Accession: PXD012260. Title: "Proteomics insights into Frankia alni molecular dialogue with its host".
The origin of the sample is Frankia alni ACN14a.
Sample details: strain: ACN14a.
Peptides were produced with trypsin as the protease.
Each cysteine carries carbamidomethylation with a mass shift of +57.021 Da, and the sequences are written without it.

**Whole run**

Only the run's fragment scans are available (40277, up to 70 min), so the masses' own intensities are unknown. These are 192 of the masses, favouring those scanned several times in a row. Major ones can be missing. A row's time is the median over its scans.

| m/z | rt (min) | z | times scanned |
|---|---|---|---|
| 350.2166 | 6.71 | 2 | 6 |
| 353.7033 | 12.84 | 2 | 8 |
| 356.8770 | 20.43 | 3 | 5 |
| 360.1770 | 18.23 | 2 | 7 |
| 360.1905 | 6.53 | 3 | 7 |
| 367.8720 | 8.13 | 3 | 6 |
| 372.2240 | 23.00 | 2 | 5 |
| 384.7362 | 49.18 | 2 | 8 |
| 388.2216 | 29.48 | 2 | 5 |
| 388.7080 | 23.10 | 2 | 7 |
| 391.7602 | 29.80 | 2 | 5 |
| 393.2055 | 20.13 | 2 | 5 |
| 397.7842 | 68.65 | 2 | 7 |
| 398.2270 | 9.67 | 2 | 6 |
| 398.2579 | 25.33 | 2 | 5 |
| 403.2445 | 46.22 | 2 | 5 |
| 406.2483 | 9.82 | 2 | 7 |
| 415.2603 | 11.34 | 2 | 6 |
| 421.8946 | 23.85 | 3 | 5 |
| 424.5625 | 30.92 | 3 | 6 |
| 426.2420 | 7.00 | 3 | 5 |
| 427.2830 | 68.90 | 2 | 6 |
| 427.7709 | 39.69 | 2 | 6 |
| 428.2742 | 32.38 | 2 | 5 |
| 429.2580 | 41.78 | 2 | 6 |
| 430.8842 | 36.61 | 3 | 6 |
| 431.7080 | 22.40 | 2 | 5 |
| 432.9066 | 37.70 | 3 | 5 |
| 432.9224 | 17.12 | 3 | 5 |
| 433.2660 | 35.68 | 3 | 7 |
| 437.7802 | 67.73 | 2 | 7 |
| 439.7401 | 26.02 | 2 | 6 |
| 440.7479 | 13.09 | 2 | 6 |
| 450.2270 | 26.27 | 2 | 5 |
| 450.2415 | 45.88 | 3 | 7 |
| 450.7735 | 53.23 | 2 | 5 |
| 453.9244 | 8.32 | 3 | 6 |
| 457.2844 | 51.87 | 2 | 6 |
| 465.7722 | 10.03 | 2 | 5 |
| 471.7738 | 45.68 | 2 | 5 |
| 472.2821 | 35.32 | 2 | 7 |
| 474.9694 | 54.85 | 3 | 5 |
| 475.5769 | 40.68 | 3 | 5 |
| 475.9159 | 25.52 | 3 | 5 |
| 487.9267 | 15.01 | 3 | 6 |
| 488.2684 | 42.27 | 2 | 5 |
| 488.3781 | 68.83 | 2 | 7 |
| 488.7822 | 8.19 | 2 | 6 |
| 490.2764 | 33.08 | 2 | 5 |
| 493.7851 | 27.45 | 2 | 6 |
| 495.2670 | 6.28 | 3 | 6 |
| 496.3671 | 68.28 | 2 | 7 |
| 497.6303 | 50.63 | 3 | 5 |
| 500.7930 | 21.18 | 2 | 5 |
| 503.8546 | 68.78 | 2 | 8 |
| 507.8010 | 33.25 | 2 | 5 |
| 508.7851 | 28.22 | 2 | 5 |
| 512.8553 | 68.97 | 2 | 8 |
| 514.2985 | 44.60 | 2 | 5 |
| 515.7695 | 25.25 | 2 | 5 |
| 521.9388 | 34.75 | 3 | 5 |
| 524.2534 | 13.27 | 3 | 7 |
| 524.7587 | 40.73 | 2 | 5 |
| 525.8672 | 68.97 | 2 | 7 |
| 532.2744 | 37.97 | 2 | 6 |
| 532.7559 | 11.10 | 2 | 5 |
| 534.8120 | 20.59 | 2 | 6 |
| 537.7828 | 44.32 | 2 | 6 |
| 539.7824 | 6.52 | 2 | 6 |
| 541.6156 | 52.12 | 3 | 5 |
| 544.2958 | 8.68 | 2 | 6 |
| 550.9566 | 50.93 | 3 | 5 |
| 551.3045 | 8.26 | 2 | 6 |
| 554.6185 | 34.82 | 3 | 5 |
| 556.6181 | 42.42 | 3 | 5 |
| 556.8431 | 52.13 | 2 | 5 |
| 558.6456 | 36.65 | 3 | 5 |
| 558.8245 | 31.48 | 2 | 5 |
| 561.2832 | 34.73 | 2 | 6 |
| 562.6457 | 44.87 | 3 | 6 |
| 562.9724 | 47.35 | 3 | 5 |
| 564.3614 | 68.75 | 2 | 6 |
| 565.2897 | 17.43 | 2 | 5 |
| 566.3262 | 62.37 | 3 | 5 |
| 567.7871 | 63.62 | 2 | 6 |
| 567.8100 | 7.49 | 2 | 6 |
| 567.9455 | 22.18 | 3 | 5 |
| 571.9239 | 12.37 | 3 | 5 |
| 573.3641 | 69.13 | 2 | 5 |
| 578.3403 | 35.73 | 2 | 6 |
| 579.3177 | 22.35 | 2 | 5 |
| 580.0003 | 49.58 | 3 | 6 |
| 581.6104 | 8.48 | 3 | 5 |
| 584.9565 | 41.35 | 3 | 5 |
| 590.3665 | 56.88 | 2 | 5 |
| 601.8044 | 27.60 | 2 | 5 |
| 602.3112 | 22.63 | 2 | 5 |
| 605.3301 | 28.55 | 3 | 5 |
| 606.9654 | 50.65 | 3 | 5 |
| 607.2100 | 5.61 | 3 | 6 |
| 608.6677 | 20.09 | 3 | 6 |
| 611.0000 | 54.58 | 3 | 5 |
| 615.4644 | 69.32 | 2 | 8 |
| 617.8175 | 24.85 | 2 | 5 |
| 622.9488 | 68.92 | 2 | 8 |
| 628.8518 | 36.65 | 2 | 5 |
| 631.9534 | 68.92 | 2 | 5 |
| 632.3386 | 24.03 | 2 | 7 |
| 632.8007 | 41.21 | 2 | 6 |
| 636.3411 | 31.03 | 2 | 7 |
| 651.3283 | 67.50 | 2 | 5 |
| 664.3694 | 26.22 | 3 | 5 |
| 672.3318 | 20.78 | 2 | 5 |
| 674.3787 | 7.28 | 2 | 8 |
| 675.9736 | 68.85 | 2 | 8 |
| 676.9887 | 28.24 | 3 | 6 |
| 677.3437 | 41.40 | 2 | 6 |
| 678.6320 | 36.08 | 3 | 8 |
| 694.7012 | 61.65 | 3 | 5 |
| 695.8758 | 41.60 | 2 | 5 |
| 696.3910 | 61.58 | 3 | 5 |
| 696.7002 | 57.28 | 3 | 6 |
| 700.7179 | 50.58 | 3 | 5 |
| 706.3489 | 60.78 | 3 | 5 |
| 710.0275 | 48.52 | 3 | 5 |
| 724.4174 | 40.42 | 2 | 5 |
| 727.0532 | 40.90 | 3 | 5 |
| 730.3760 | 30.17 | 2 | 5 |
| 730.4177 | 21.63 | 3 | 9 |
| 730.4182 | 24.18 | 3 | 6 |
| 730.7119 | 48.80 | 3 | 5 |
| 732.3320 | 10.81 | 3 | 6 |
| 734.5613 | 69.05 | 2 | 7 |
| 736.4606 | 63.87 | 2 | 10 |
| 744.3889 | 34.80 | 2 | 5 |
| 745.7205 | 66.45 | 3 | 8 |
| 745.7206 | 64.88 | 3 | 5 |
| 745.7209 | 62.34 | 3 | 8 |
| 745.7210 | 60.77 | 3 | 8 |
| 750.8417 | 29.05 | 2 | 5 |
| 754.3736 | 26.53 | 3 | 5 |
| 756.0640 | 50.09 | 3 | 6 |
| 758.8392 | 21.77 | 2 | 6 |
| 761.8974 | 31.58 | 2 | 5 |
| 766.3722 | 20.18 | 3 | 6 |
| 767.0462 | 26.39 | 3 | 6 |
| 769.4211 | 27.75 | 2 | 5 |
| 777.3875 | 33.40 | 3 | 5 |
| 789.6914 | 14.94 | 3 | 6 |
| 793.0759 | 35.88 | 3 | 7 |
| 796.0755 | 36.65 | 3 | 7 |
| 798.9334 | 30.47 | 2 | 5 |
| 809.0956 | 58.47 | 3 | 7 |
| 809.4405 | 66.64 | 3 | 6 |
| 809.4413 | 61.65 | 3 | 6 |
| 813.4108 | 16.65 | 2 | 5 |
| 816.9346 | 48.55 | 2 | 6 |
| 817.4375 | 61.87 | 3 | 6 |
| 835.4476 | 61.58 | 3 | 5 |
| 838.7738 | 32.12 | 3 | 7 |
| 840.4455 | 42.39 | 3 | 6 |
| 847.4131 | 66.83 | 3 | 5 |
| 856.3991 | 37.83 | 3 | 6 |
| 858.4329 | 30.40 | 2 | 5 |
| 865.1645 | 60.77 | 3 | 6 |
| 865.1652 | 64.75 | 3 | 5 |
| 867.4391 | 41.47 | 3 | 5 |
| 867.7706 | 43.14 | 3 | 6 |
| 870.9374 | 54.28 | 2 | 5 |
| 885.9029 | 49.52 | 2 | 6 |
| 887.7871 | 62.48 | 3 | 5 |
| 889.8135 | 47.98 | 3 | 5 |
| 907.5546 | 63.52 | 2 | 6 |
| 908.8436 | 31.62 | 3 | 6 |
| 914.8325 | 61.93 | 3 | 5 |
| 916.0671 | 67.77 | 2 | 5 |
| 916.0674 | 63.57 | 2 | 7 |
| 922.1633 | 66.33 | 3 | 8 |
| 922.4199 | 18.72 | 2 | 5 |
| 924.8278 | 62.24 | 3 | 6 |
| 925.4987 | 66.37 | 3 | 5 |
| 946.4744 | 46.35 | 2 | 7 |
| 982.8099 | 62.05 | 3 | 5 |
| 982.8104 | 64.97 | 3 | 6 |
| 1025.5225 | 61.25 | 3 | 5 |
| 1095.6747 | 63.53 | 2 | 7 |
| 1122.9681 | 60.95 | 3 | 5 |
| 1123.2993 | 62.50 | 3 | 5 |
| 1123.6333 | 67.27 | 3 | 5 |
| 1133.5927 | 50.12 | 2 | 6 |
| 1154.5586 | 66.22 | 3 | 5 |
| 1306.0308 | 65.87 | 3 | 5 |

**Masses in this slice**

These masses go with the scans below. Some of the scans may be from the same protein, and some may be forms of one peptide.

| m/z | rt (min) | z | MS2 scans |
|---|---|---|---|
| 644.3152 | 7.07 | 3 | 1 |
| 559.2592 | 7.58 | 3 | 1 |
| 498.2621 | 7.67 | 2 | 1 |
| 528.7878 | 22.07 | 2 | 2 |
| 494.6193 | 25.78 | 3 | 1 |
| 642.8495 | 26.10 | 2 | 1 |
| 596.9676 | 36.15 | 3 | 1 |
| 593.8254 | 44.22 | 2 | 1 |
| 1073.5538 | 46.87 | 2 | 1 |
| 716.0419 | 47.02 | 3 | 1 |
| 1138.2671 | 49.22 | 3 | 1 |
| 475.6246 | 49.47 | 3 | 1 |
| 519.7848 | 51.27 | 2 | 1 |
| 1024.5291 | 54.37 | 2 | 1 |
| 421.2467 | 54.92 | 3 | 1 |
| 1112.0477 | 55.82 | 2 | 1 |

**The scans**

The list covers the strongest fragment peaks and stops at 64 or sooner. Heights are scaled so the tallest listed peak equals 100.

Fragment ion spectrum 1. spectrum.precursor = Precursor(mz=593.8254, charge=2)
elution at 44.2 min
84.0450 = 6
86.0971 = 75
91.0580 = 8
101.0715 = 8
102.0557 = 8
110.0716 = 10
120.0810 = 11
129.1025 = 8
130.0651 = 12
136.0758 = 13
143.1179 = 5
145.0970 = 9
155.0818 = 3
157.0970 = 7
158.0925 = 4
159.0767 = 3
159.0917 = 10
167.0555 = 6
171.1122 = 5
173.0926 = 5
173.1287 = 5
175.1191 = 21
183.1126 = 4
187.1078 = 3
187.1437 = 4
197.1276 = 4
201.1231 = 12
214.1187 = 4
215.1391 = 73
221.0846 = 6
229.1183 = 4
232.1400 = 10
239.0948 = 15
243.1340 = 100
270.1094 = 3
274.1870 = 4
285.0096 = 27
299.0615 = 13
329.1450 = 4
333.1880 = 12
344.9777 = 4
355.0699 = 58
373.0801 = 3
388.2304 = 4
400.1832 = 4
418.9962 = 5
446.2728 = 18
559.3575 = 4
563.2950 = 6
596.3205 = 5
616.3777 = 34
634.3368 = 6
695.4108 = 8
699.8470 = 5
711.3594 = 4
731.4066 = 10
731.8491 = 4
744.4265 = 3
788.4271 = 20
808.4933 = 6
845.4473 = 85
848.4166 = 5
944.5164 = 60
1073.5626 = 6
Annotation: y1 +R at 175.12 | y2 +G at 232.14 | y3 +T at 333.19 | y4 +L at 446.27 | y5 +L at 559.36 | y6 +G at 616.38 | y7 +D at 731.41 | y8 +G at 788.43 | y9 +G at 845.45 | y10 +V at 944.52 | y11 +E at 1073.56 | b2 +LE at 243.13 | y1-NH3 at 158.09 | a2 at 215.14 | int VG-CO at 129.10 | int GL-CO at 143.12 | int VG at 157.10 | int TG at 159.08 | int GL at 171.11 | int EV-CO at 201.12 | int VGG at 214.12 | int EV at 229.12 | int VGGD at 329.15 | immonium E-H2O at 84.05 | immonium L/I at 86.10 | immonium E at 102.06
Matches:
#1 LEVGGDGLLTGR, firm, 99%

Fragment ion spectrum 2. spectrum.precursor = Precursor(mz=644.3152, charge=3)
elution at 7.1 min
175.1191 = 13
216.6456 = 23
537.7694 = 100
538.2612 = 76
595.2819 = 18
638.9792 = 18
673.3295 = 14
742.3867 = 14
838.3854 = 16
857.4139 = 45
Annotation: y1 +R at 175.12 | y6 at 673.33 | y10++ at 537.77 | y11++ +D at 595.28 | y15++ at 838.39 | b6 at 742.39 | b7 +D at 857.41
Matches:
#1 VRQQTEDASRSPENSAR, good, 90%

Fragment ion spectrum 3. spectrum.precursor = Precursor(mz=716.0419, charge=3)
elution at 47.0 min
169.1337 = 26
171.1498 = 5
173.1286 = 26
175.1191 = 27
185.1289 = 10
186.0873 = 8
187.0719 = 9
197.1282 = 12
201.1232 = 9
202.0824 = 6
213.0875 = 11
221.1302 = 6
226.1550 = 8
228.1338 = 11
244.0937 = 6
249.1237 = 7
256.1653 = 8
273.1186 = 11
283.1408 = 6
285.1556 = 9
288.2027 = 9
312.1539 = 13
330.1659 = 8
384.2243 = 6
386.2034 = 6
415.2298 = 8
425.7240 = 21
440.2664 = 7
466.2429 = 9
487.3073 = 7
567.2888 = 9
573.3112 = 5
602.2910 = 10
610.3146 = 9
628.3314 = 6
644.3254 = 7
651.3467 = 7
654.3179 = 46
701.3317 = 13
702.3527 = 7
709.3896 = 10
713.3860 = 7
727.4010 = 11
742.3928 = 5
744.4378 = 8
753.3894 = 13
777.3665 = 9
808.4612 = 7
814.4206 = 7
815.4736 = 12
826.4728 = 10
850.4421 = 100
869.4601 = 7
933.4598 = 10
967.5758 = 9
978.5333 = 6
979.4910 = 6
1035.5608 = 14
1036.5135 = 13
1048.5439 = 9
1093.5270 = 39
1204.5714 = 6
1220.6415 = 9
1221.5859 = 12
Annotation: y1 +R at 175.12 | y4 +GYA at 466.24 | y5 +T at 567.29 | y6 +S at 654.32 | y7 +V at 753.39 | y8 +P at 850.44 | y8++ at 425.72 | y9 +E at 979.49 | y10 +G at 1036.51 | y11 +G at 1093.53 | y12 +Q at 1221.59 | b3 +ETV at 330.17 | b6 +IQG at 628.33 | b7 +V at 727.40 | b8 +V at 826.47 | y12-NH3 at 1204.57 | y12-H2O++ at 602.29 | b2-H2O at 213.09 | b3-H2O at 312.15 | b6-H2O at 610.31 | b7-H2O at 709.39 | b8-H2O at 808.46 | int PV-CO at 169.13 | int TV-CO at 173.13 | int QG at 186.09 | int GE at 187.07 | int PV at 197.13 | int TV at 201.12 | int VQ at 228.13 | int GGE at 244.09 | int GVV at 256.17 | int QGV at 285.16 | int QGVV at 384.22
Matches:
#1 ETVIQGVVVQGGEPVSTGYAR, firm, 99%

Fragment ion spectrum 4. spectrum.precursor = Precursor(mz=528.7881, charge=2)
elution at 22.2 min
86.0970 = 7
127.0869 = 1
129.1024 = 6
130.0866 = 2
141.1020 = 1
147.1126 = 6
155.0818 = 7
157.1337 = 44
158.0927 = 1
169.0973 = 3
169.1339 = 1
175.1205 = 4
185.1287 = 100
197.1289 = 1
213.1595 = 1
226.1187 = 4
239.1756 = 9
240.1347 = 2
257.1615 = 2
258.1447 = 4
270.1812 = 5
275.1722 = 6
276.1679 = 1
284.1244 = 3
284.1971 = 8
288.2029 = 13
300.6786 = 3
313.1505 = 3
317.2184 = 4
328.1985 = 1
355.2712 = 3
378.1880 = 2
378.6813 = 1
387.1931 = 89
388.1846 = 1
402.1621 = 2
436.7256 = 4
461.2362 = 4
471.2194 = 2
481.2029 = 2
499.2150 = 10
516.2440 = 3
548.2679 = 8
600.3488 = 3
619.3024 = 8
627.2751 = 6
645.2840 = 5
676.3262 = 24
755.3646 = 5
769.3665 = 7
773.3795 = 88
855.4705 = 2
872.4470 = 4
Annotation: y1 +K at 147.11 | y2 +Q at 275.17 | y4 +GE at 461.24 | y5 +S at 548.27 | y6 +A at 619.30 | y7 +G at 676.33 | y8 +P at 773.38 | y8++ at 387.19 | y9 +V at 872.45 | y9++ at 436.73 | b2 +AL at 185.13 | b3 +V at 284.20 | y1-H2O at 129.10 | y1-NH3 at 130.09 | y2-H2O at 257.16 | y2-NH3 at 258.14 | y8-H2O at 755.36 | y8-H2O++ at 378.19 | y8-NH3++ at 378.68 | a2 at 157.13 | int PG-CO at 127.09 | int PG at 155.08 | int VP-CO at 169.13 | int VP at 197.13 | int LV at 213.16 | int PGA at 226.12 | int PGAS at 313.15 | int SGEQ at 402.16 | int PGASGE at 499.22 | immonium L/I at 86.10
Matches:
#1 ALVPGASGEQK, firm, 99%

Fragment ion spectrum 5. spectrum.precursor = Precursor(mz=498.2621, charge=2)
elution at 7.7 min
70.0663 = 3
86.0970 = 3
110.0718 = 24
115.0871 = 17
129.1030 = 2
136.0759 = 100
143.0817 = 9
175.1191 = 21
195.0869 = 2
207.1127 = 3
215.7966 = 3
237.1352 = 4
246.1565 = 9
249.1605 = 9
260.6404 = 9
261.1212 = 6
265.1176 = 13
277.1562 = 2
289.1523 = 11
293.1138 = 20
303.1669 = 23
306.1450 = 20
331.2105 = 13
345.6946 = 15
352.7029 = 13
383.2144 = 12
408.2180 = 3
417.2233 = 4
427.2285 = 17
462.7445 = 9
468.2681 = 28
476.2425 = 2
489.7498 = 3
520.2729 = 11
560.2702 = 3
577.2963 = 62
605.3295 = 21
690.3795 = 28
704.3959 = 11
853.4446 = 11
Annotation: y1 +R at 175.12 | y2 +A at 246.16 | y3 +H at 383.21 | y4 +H at 520.27 | y4++ at 260.64 | y5 +G at 577.30 | y5++ at 289.15 | y6 +L at 690.38 | y6++ at 345.69 | y7 +Y at 853.44 | y7++ at 427.23 | y8++ +A at 462.74 | b2 +AA at 143.08 | b3 +Y at 306.15 | y5-NH3 at 560.27 | a2 at 115.09 | parent-NH3++ at 489.75 | int GH at 195.09 | int YL-CO at 249.16 | int YL at 277.16 | immonium L/I at 86.10 | immonium H at 110.07 | immonium Y at 136.08
Matches:
#1 AAYLGHHAR, firm, 99%

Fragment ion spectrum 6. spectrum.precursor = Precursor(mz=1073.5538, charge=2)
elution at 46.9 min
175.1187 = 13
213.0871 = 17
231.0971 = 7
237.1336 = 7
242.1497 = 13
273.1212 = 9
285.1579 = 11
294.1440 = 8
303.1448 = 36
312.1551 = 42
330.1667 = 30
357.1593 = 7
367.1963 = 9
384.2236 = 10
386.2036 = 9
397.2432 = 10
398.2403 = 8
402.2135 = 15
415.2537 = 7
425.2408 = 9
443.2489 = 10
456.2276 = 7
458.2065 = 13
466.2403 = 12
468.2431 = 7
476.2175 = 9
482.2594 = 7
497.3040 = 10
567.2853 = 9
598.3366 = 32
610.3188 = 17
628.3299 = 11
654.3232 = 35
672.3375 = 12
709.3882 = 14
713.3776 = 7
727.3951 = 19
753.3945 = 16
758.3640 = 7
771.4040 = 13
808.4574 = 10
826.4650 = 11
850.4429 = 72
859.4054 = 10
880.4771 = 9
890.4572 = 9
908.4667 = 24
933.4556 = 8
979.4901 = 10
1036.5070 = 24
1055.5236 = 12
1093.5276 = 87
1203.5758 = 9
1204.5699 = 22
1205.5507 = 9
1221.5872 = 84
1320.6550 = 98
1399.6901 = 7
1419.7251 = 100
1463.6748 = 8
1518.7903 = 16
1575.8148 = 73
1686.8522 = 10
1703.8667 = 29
Same neutral mass as scan 3, in a different charge state and at about the same time. Shared peaks include that scan's y5, y6, y7, y8, y9, y10, y11 and y12.
Annotation: y1 +R at 175.12 | y4 +GYA at 466.24 | y5 +T at 567.29 | y6 +S at 654.32 | y7 +V at 753.39 | y8 +P at 850.44 | y9 +E at 979.49 | y10 +G at 1036.51 | y11 +G at 1093.53 | y12 +Q at 1221.59 | y13 +V at 1320.66 | y14 +V at 1419.73 | y15 +V at 1518.79 | y16 +G at 1575.81 | y17 +Q at 1703.87 | b2 +ET at 231.10 | b3 +V at 330.17 | b4 +I at 443.25 | b6 +QG at 628.33 | b7 +V at 727.40 | b8 +V at 826.47 | y12-H2O at 1203.58 | y12-NH3 at 1204.57 | y17-NH3 at 1686.85 | b2-H2O at 213.09 | b3-H2O at 312.16 | b4-H2O at 425.24 | b6-H2O at 610.32 | b7-H2O at 709.39 | b8-H2O at 808.46 | a4 at 415.25 | int IQ at 242.15 | int QGV at 285.16 | int QGVV at 384.22 | int VIQG at 398.24
Matches:
#1 ETVIQGVVVQGGEPVSTGYAR, good, 90%

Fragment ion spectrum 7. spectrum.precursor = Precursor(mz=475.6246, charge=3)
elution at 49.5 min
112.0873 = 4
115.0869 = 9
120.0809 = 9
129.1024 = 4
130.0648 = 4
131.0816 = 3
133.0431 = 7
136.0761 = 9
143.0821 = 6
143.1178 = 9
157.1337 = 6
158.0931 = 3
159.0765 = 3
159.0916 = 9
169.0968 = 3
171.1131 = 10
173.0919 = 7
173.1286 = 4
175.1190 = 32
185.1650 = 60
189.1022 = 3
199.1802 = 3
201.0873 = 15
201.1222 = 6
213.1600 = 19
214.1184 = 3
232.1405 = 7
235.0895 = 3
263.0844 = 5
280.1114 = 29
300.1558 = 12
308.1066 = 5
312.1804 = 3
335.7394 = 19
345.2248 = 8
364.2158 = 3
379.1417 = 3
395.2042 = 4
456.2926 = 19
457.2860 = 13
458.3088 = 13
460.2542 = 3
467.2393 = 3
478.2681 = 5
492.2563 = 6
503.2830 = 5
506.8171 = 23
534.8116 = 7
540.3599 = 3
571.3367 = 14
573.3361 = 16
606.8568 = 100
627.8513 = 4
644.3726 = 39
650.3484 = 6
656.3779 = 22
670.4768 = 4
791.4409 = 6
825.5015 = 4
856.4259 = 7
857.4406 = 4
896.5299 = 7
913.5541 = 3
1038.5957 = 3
Annotation: y1 +R at 175.12 | y5 at 670.48 | y5++ at 335.74 | y8 +AGD at 913.55 | y8++ at 457.29 | y9++ +V at 506.82 | y10++ +E at 571.34 | y11++ +A at 606.86 | b2 +LV at 213.16 | y1-NH3 at 158.09 | y4-NH3 at 540.36 | y7-NH3 at 825.50 | y8-NH3 at 896.53 | a2 at 185.17 | int VA-CO at 143.12 | int VA at 171.11 | int AE-CO at 173.09 | int AE at 201.09 | int VAE at 300.16 | immonium R-NH3 at 112.09
Matches:
#1 LVAEVAGDILLRR, firm, 99%

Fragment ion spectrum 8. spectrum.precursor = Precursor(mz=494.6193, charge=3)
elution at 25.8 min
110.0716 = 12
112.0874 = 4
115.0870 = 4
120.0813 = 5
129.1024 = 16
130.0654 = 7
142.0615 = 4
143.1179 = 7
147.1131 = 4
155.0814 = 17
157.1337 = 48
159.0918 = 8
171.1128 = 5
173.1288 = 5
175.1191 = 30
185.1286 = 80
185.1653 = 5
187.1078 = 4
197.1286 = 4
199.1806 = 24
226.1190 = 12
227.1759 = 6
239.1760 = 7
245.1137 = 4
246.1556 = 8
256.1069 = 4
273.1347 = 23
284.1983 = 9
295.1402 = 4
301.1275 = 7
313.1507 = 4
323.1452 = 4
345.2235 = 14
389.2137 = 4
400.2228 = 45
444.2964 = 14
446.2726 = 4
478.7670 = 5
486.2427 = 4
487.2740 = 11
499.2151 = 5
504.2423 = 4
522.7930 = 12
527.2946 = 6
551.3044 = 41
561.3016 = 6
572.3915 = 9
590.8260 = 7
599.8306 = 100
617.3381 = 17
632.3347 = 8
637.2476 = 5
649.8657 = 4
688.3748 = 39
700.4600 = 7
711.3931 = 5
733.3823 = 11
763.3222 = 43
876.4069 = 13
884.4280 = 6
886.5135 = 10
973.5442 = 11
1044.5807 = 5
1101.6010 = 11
Against scan 4, the neutral mass is about 425.27 Da heavier. Recurring here: scan 4's b2 and b3. Moved by the same mass: scan 4's y1 to 572.39 (y5 here), y4 to 886.51 (y8 here), y5 to 973.54 (y9 here), y6 to 1044.58 (y10 here), y7 to 1101.60 (y11 here).
Annotation: y1 +R at 175.12 | y2 +A at 246.16 | y3 +V at 345.22 | y4 +V at 444.30 | y5 +K at 572.39 | y8 +GEQ at 886.51 | y9 +S at 973.54 | y9++ at 487.27 | y10 +A at 1044.58 | y10++ at 522.79 | y11 +G at 1101.60 | y11++ at 551.30 | y12++ +P at 599.83 | y12+++ at 400.22 | b2 +AL at 185.13 | b3 +V at 284.20 | y9-NH3++ at 478.77 | y12-H2O++ at 590.83 | a2 at 157.13 | int VA-CO at 143.12 | int PG at 155.08 | int VA at 171.11 | int VP at 197.13 | int PGA at 226.12 | int PGAS at 313.15 | int PGASGE at 499.22 | immonium R-NH3 at 112.09
Matches:
#1 ALVPGASGEQKVVAR, firm, 99%
Likely co-fragmented peptide: ILGSDDVDR, charge 2, m/z 495.25; its peaks: b2 at 227.18 | y3 at 389.21 | y4 at 504.24 | y7 at 763.32 | y8 at 876.41

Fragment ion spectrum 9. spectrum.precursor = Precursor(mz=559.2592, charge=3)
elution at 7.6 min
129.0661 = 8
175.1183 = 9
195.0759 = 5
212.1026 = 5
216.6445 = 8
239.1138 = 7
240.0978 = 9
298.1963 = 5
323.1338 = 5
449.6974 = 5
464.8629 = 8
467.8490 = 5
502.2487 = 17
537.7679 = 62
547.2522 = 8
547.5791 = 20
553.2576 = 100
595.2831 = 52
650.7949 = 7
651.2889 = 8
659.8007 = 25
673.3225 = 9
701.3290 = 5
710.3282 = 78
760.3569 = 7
Against scan 2, this peptide measures about 255.17 Da lighter. Recurring here: that scan's y1, y6, y10++ and y11++.
Annotation: y1 +R at 175.12 | y6 at 673.32 | y7 +S at 760.36 | y9++ +SR at 502.25 | y10++ +A at 537.77 | y11++ +D at 595.28 | y12++ +E at 659.80 | y13++ +T at 710.33 | y12-H2O++ at 650.79 | y12-NH3++ at 651.29 | y13-H2O++ at 701.33 | b2-H2O at 239.11 | b2-NH3 at 240.10 | b8-H2O++ at 449.70 | parent-H2O+++ at 553.26
Matches:
#1 QQTEDASRSPENSAR, firm, 99%

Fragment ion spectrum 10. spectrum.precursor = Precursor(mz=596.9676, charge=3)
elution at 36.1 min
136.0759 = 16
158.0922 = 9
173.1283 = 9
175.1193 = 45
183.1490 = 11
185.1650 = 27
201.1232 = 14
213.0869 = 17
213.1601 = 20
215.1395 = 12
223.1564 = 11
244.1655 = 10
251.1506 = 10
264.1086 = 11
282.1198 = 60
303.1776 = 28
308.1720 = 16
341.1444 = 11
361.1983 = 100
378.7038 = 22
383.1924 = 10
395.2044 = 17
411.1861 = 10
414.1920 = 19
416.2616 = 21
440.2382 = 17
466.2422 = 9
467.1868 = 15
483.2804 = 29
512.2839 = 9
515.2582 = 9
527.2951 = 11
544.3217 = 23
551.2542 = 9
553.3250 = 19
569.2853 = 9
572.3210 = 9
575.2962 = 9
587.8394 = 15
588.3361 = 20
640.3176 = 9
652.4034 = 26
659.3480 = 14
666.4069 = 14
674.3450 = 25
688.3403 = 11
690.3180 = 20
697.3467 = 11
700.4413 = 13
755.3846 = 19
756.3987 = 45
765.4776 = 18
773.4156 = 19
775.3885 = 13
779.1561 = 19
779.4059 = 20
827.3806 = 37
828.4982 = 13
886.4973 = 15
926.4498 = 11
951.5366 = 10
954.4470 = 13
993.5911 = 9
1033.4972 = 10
Annotation: y1 +R at 175.12 | y2 +W at 361.20 | y4 +VD at 575.30 | y5 +D at 690.32 | y6 +H at 827.38 | y6++ at 414.19 | y7 +V at 926.45 | y12++ at 697.35 | b3 +SGH at 282.12 | b4 +I at 395.20 | b5 +A at 466.24 | y1-NH3 at 158.09 | y12-H2O++ at 688.34 | b3-H2O at 264.11 | int GHI at 308.17 | int HDVD at 467.19
Matches:
#1 SGHIAEGPLVHDVDWR with an M+1 precursor, firm, 99%

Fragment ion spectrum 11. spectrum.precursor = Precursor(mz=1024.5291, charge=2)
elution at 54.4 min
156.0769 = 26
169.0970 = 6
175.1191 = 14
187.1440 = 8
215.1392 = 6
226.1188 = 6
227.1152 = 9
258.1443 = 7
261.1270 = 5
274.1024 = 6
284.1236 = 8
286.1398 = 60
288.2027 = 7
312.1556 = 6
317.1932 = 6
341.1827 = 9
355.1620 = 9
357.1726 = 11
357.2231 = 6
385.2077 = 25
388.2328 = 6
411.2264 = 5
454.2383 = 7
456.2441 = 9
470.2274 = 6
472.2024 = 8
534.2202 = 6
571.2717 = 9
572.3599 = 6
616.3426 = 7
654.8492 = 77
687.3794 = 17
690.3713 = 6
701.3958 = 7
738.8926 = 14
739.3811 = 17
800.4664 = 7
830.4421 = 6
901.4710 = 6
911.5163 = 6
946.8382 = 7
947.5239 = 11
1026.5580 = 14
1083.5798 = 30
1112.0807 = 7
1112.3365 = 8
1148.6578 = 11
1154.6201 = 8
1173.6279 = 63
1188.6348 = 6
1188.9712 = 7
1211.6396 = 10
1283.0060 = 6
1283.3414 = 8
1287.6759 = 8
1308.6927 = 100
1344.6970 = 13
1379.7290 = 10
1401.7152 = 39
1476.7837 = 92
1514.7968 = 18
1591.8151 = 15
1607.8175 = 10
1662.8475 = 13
Annotation: -
Matches: none found

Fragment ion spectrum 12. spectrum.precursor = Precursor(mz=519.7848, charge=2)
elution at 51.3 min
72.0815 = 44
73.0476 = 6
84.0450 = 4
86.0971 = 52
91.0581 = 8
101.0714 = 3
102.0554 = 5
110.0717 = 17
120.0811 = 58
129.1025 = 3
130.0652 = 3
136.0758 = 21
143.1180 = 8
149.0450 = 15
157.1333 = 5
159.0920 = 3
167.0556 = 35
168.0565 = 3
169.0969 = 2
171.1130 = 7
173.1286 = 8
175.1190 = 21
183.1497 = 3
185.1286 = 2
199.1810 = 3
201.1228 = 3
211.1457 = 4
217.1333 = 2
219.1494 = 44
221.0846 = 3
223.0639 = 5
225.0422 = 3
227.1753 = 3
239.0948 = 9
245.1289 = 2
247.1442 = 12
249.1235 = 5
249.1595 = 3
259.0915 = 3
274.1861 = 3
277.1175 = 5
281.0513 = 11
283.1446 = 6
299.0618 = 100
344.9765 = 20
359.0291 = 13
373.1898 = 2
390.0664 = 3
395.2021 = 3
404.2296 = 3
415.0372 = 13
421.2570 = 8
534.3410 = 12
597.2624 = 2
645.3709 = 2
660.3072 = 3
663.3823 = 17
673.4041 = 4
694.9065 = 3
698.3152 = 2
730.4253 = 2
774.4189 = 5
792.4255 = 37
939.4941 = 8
Annotation: y1 +R at 175.12 | y2 +V at 274.19 | y3 +F at 421.26 | y4 +I at 534.34 | y5 +E at 663.38 | y6 +E at 792.43 | y7 +F at 939.49 | b2 +VF at 247.14 | y3-NH3 at 404.23 | y5-H2O at 645.37 | y6-H2O at 774.42 | a2 at 219.15 | int FE-CO at 249.12 | int EE at 259.09 | int FE at 277.12 | immonium V at 72.08 | immonium E-H2O at 84.05 | immonium L/I at 86.10 | immonium E at 102.06 | immonium F at 120.08
Matches:
#1 VFEEIFVR, firm, 99%

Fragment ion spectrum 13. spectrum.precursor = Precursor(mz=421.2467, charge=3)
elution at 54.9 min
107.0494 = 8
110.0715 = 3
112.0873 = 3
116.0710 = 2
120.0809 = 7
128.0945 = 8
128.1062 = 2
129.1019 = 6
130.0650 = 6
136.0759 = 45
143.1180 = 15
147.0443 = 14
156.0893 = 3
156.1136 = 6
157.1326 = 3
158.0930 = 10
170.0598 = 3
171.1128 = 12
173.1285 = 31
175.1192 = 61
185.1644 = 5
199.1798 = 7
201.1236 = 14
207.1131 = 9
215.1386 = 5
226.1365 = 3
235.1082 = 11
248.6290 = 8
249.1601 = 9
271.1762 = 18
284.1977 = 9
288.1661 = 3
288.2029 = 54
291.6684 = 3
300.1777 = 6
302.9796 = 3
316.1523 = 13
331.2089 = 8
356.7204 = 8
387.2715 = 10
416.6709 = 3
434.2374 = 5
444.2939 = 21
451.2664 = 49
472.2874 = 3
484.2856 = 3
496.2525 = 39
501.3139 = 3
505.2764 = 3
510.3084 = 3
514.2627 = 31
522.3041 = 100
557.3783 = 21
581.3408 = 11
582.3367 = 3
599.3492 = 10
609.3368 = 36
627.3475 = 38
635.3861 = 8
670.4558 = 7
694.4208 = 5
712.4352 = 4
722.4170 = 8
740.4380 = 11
Annotation: y1 +R at 175.12 | y2 +L at 288.20 | y3 +Y at 451.27 | y3++ at 226.14 | y4 +A at 522.30 | y5 +L at 635.39 | y8++ +RDL at 510.31 | b4 at 514.26 | b5 +L at 627.35 | b6 +L at 740.44 | y1-NH3 at 158.09 | y2-NH3 at 271.18 | y3-NH3 at 434.24 | y4-NH3 at 505.28 | b4-H2O at 496.25 | b4-H2O++ at 248.63 | b5-H2O at 609.34 | b6-H2O at 722.42 | a2 at 215.14 | a5 at 599.35 | a6 at 712.44 | int AY-CO at 207.11 | int AY at 235.11 | immonium R-NH3 at 112.09 | immonium Y at 136.08
Matches:
#1 EIRDLLAYLR, firm, 99%
Likely co-fragmented peptide: GLLLLVGR, charge 2, m/z 420.79; its peaks: b2 at 171.11 | b3 at 284.20 | y3 at 331.21 | y4 at 444.29 | y5 at 557.38

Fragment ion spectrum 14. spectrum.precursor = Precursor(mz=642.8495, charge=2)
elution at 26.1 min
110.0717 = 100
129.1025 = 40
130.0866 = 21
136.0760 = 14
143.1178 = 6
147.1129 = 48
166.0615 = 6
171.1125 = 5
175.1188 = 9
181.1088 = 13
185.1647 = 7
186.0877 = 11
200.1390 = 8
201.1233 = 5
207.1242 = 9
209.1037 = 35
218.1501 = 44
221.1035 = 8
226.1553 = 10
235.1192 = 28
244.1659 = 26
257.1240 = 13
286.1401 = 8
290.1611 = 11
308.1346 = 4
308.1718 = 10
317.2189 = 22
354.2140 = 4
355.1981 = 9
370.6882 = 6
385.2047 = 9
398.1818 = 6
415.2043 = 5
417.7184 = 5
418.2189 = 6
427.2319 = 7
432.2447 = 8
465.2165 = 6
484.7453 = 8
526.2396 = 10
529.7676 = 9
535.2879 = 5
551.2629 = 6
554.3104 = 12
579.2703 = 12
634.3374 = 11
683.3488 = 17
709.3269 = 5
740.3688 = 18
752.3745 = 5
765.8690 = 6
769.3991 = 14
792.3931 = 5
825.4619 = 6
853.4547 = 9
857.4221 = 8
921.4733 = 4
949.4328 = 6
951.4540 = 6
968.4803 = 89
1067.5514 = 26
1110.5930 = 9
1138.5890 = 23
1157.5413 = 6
Annotation: y1 +K at 147.11 | y2 +A at 218.15 | y3 +V at 317.22 | y4 +D at 432.24 | b6 at 554.31 | b7 +E at 683.35 | b8 +G at 740.37 | b8++ at 370.69 | b9 +I at 853.45 | b9++ at 427.23 | b10 +D at 968.48 | b10++ at 484.75 | b11 +V at 1067.55 | b12 +A at 1138.59 | y1-H2O at 129.10 | y1-NH3 at 130.09 | y2-H2O at 200.14 | y2-NH3 at 201.12 | b10-NH3 at 951.45 | a9 at 825.46 | a12 at 1110.59 | parent-NH3++ at 634.34 | int GI-CO at 143.12 | int GI at 171.11 | int VEG at 286.14
Matches:
#1 RGGPSVEGIDVAK, firm, 99%

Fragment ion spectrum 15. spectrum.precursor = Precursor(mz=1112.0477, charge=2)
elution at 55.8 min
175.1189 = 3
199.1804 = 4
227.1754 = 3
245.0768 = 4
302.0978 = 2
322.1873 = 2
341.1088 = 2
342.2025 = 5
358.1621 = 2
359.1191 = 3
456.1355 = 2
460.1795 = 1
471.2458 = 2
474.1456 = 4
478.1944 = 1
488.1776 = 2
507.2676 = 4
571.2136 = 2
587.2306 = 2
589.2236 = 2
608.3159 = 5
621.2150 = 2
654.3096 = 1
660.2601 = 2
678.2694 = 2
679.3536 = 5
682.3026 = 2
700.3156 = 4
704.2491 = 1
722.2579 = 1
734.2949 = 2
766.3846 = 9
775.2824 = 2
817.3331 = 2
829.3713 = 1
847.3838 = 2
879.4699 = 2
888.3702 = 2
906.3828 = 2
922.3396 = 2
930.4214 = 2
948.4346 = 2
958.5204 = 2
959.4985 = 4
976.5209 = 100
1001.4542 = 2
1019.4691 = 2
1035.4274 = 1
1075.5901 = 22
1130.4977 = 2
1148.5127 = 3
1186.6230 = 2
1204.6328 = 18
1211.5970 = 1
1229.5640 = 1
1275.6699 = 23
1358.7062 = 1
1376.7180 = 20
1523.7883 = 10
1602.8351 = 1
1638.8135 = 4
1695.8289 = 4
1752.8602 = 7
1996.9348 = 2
Annotation: y1 +R at 175.12 | y2 +F at 322.19 | y4 +GQ at 507.27 | y5 +T at 608.32 | y6 +A at 679.35 | y7 +S at 766.38 | y8 +L at 879.47 | y9 +P at 976.52 | y10 +V at 1075.59 | y11 +E at 1204.63 | y12 +A at 1275.67 | y13 +T at 1376.72 | y14 +F at 1523.79 | y15 +D at 1638.81 | y16 +G at 1695.83 | y17 +G at 1752.86 | y19 +DE at 1996.93 | b2 +LL at 227.18 | b3 +D at 342.20 | b4 +E at 471.25 | b7 +GGD at 700.32 | b8 +F at 847.38 | b9 +T at 948.43 | b10 +A at 1019.47 | b11 +E at 1148.51 | y9-H2O at 958.52 | y9-NH3 at 959.50 | y11-H2O at 1186.62 | y13-H2O at 1358.71 | b7-H2O at 682.30 | b8-H2O at 829.37 | b9-H2O at 930.42 | b10-H2O at 1001.45 | b11-H2O at 1130.50 | b12-H2O at 1229.56 | a2 at 199.18 | int DE at 245.08 | int DEG at 302.10 | int LDE at 358.16 | int DEGG at 359.12
Matches:
#1 LLDEGGDFTAEVPLSATGQFR, firm, 99%

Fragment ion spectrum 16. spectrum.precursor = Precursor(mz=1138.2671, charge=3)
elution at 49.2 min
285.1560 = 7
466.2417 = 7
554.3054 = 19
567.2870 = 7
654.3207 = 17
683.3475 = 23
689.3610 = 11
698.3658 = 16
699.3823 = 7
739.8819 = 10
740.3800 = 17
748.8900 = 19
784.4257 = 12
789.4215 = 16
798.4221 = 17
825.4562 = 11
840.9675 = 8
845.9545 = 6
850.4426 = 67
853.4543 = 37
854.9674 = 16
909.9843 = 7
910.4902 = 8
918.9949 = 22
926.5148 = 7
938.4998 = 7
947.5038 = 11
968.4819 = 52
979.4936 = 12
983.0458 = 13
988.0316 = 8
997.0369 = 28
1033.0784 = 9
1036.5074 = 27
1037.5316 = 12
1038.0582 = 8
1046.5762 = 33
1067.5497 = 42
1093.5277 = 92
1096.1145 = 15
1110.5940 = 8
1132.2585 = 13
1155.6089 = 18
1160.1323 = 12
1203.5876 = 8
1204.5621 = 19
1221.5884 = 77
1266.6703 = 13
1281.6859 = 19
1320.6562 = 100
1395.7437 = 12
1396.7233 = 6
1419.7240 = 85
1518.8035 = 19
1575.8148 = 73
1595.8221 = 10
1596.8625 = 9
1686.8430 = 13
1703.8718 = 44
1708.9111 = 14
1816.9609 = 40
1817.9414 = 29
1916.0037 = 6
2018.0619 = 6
Annotation: y4 at 466.24 | y5 +T at 567.29 | y6 +S at 654.32 | y8 +PV at 850.44 | y9 +E at 979.49 | y10 +G at 1036.51 | y11 +G at 1093.53 | y12 +Q at 1221.59 | y13 +V at 1320.66 | y14 +V at 1419.72 | y15 +V at 1518.80 | y16 +G at 1575.81 | y17 +Q at 1703.87 | y18 +I at 1816.96 | b6 at 554.31 | b7 +E at 683.35 | b9 +GI at 853.45 | b10 +D at 968.48 | b11 +V at 1067.55 | b14++ +AKE at 698.37 | b15++ +T at 748.89 | b16++ +V at 798.42 | b17 +I at 1708.91 | b17++ at 854.97 | b18++ +Q at 918.99 | b19++ +G at 947.50 | b20++ +V at 997.04 | b21++ +V at 1046.58 | b22++ +V at 1096.11 | b23++ +Q at 1160.13 | b26++ +GGE at 1281.69 | y12-H2O at 1203.59 | y12-NH3 at 1204.56 | y17-NH3 at 1686.84 | b14-H2O++ at 689.36 | b15-H2O++ at 739.88 | b16-H2O++ at 789.42 | b17-H2O++ at 845.95 | b18-H2O++ at 909.98 | b18-NH3++ at 910.49 | b19-H2O++ at 938.50 | b20-H2O++ at 988.03 | b21-NH3++ at 1038.06 | a9 at 825.46 | parent-NH3+++ at 1132.26 | int QGV at 285.16 | b15-H2O++ isotope at 740.38
Matches:
#1 RGGPSVEGIDVAKETVIQGVVVQGGEPVSTGYAR with an M+1 precursor, firm, 99%

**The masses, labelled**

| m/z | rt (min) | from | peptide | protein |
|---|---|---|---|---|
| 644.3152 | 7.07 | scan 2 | VRQQTEDASRSPENSAR | Fatty acyl coA reductase (Q0RJB0) |
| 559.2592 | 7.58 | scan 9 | QQTEDASRSPENSAR | Fatty acyl coA reductase (Q0RJB0) |
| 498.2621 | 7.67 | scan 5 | AAYLGHHAR | Fatty acyl coA reductase (Q0RJB0) |
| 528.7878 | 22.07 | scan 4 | ALVPGASGEQK | DUF1416 domain-containing protein (Q0RS55) |
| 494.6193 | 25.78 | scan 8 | ALVPGASGEQKVVAR | DUF1416 domain-containing protein (Q0RS55) |
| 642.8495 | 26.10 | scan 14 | RGGPSVEGIDVAK | DUF1416 domain-containing protein (Q0RS55) |
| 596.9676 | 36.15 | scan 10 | SGHIAEGPLVHDVDWR with an M+1 precursor | Fatty acyl coA reductase (Q0RJB0) |
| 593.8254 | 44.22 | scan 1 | LEVGGDGLLTGR | Fatty acyl coA reductase (Q0RJB0) |
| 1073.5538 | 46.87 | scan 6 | ETVIQGVVVQGGEPVSTGYAR | DUF1416 domain-containing protein (Q0RS55) |
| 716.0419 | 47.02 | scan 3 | ETVIQGVVVQGGEPVSTGYAR | DUF1416 domain-containing protein (Q0RS55) |
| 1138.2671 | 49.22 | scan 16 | RGGPSVEGIDVAKETVIQGVVVQGGEPVSTGYAR with an M+1 precursor | DUF1416 domain-containing protein (Q0RS55) |
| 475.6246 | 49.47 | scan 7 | LVAEVAGDILLRR | Fatty acyl coA reductase (Q0RJB0) |
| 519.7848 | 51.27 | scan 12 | VFEEIFVR | uvrD |
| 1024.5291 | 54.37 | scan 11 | no label | - |
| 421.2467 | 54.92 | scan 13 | EIRDLLAYLR | uvrD |
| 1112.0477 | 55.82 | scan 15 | LLDEGGDFTAEVPLSATGQFR | DUF1416 domain-containing protein (Q0RS55) |

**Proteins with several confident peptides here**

- Scans 1, 2, 5, 7, 9 and 10: 6 peptides of Fatty acyl coA reductase (FRAAL3759, Q0RJB0). These scans cover residues 183-198, 207-223, 623-635, 680-691 and 703-711 of its 811 residues.
- Scans 3, 4, 6, 8, 14, 15 and 16: 6 peptides of DUF1416 domain-containing protein (FRAAL0944, Q0RS55). These scans cover residues 6-60 and 72-86 of its 99 residues.
- Scans 12 and 13: 2 peptides of ATP-dependent DNA helicase (uvrD, Q0RRK4). These scans cover residues 443-450 and 468-477 of its 847 residues.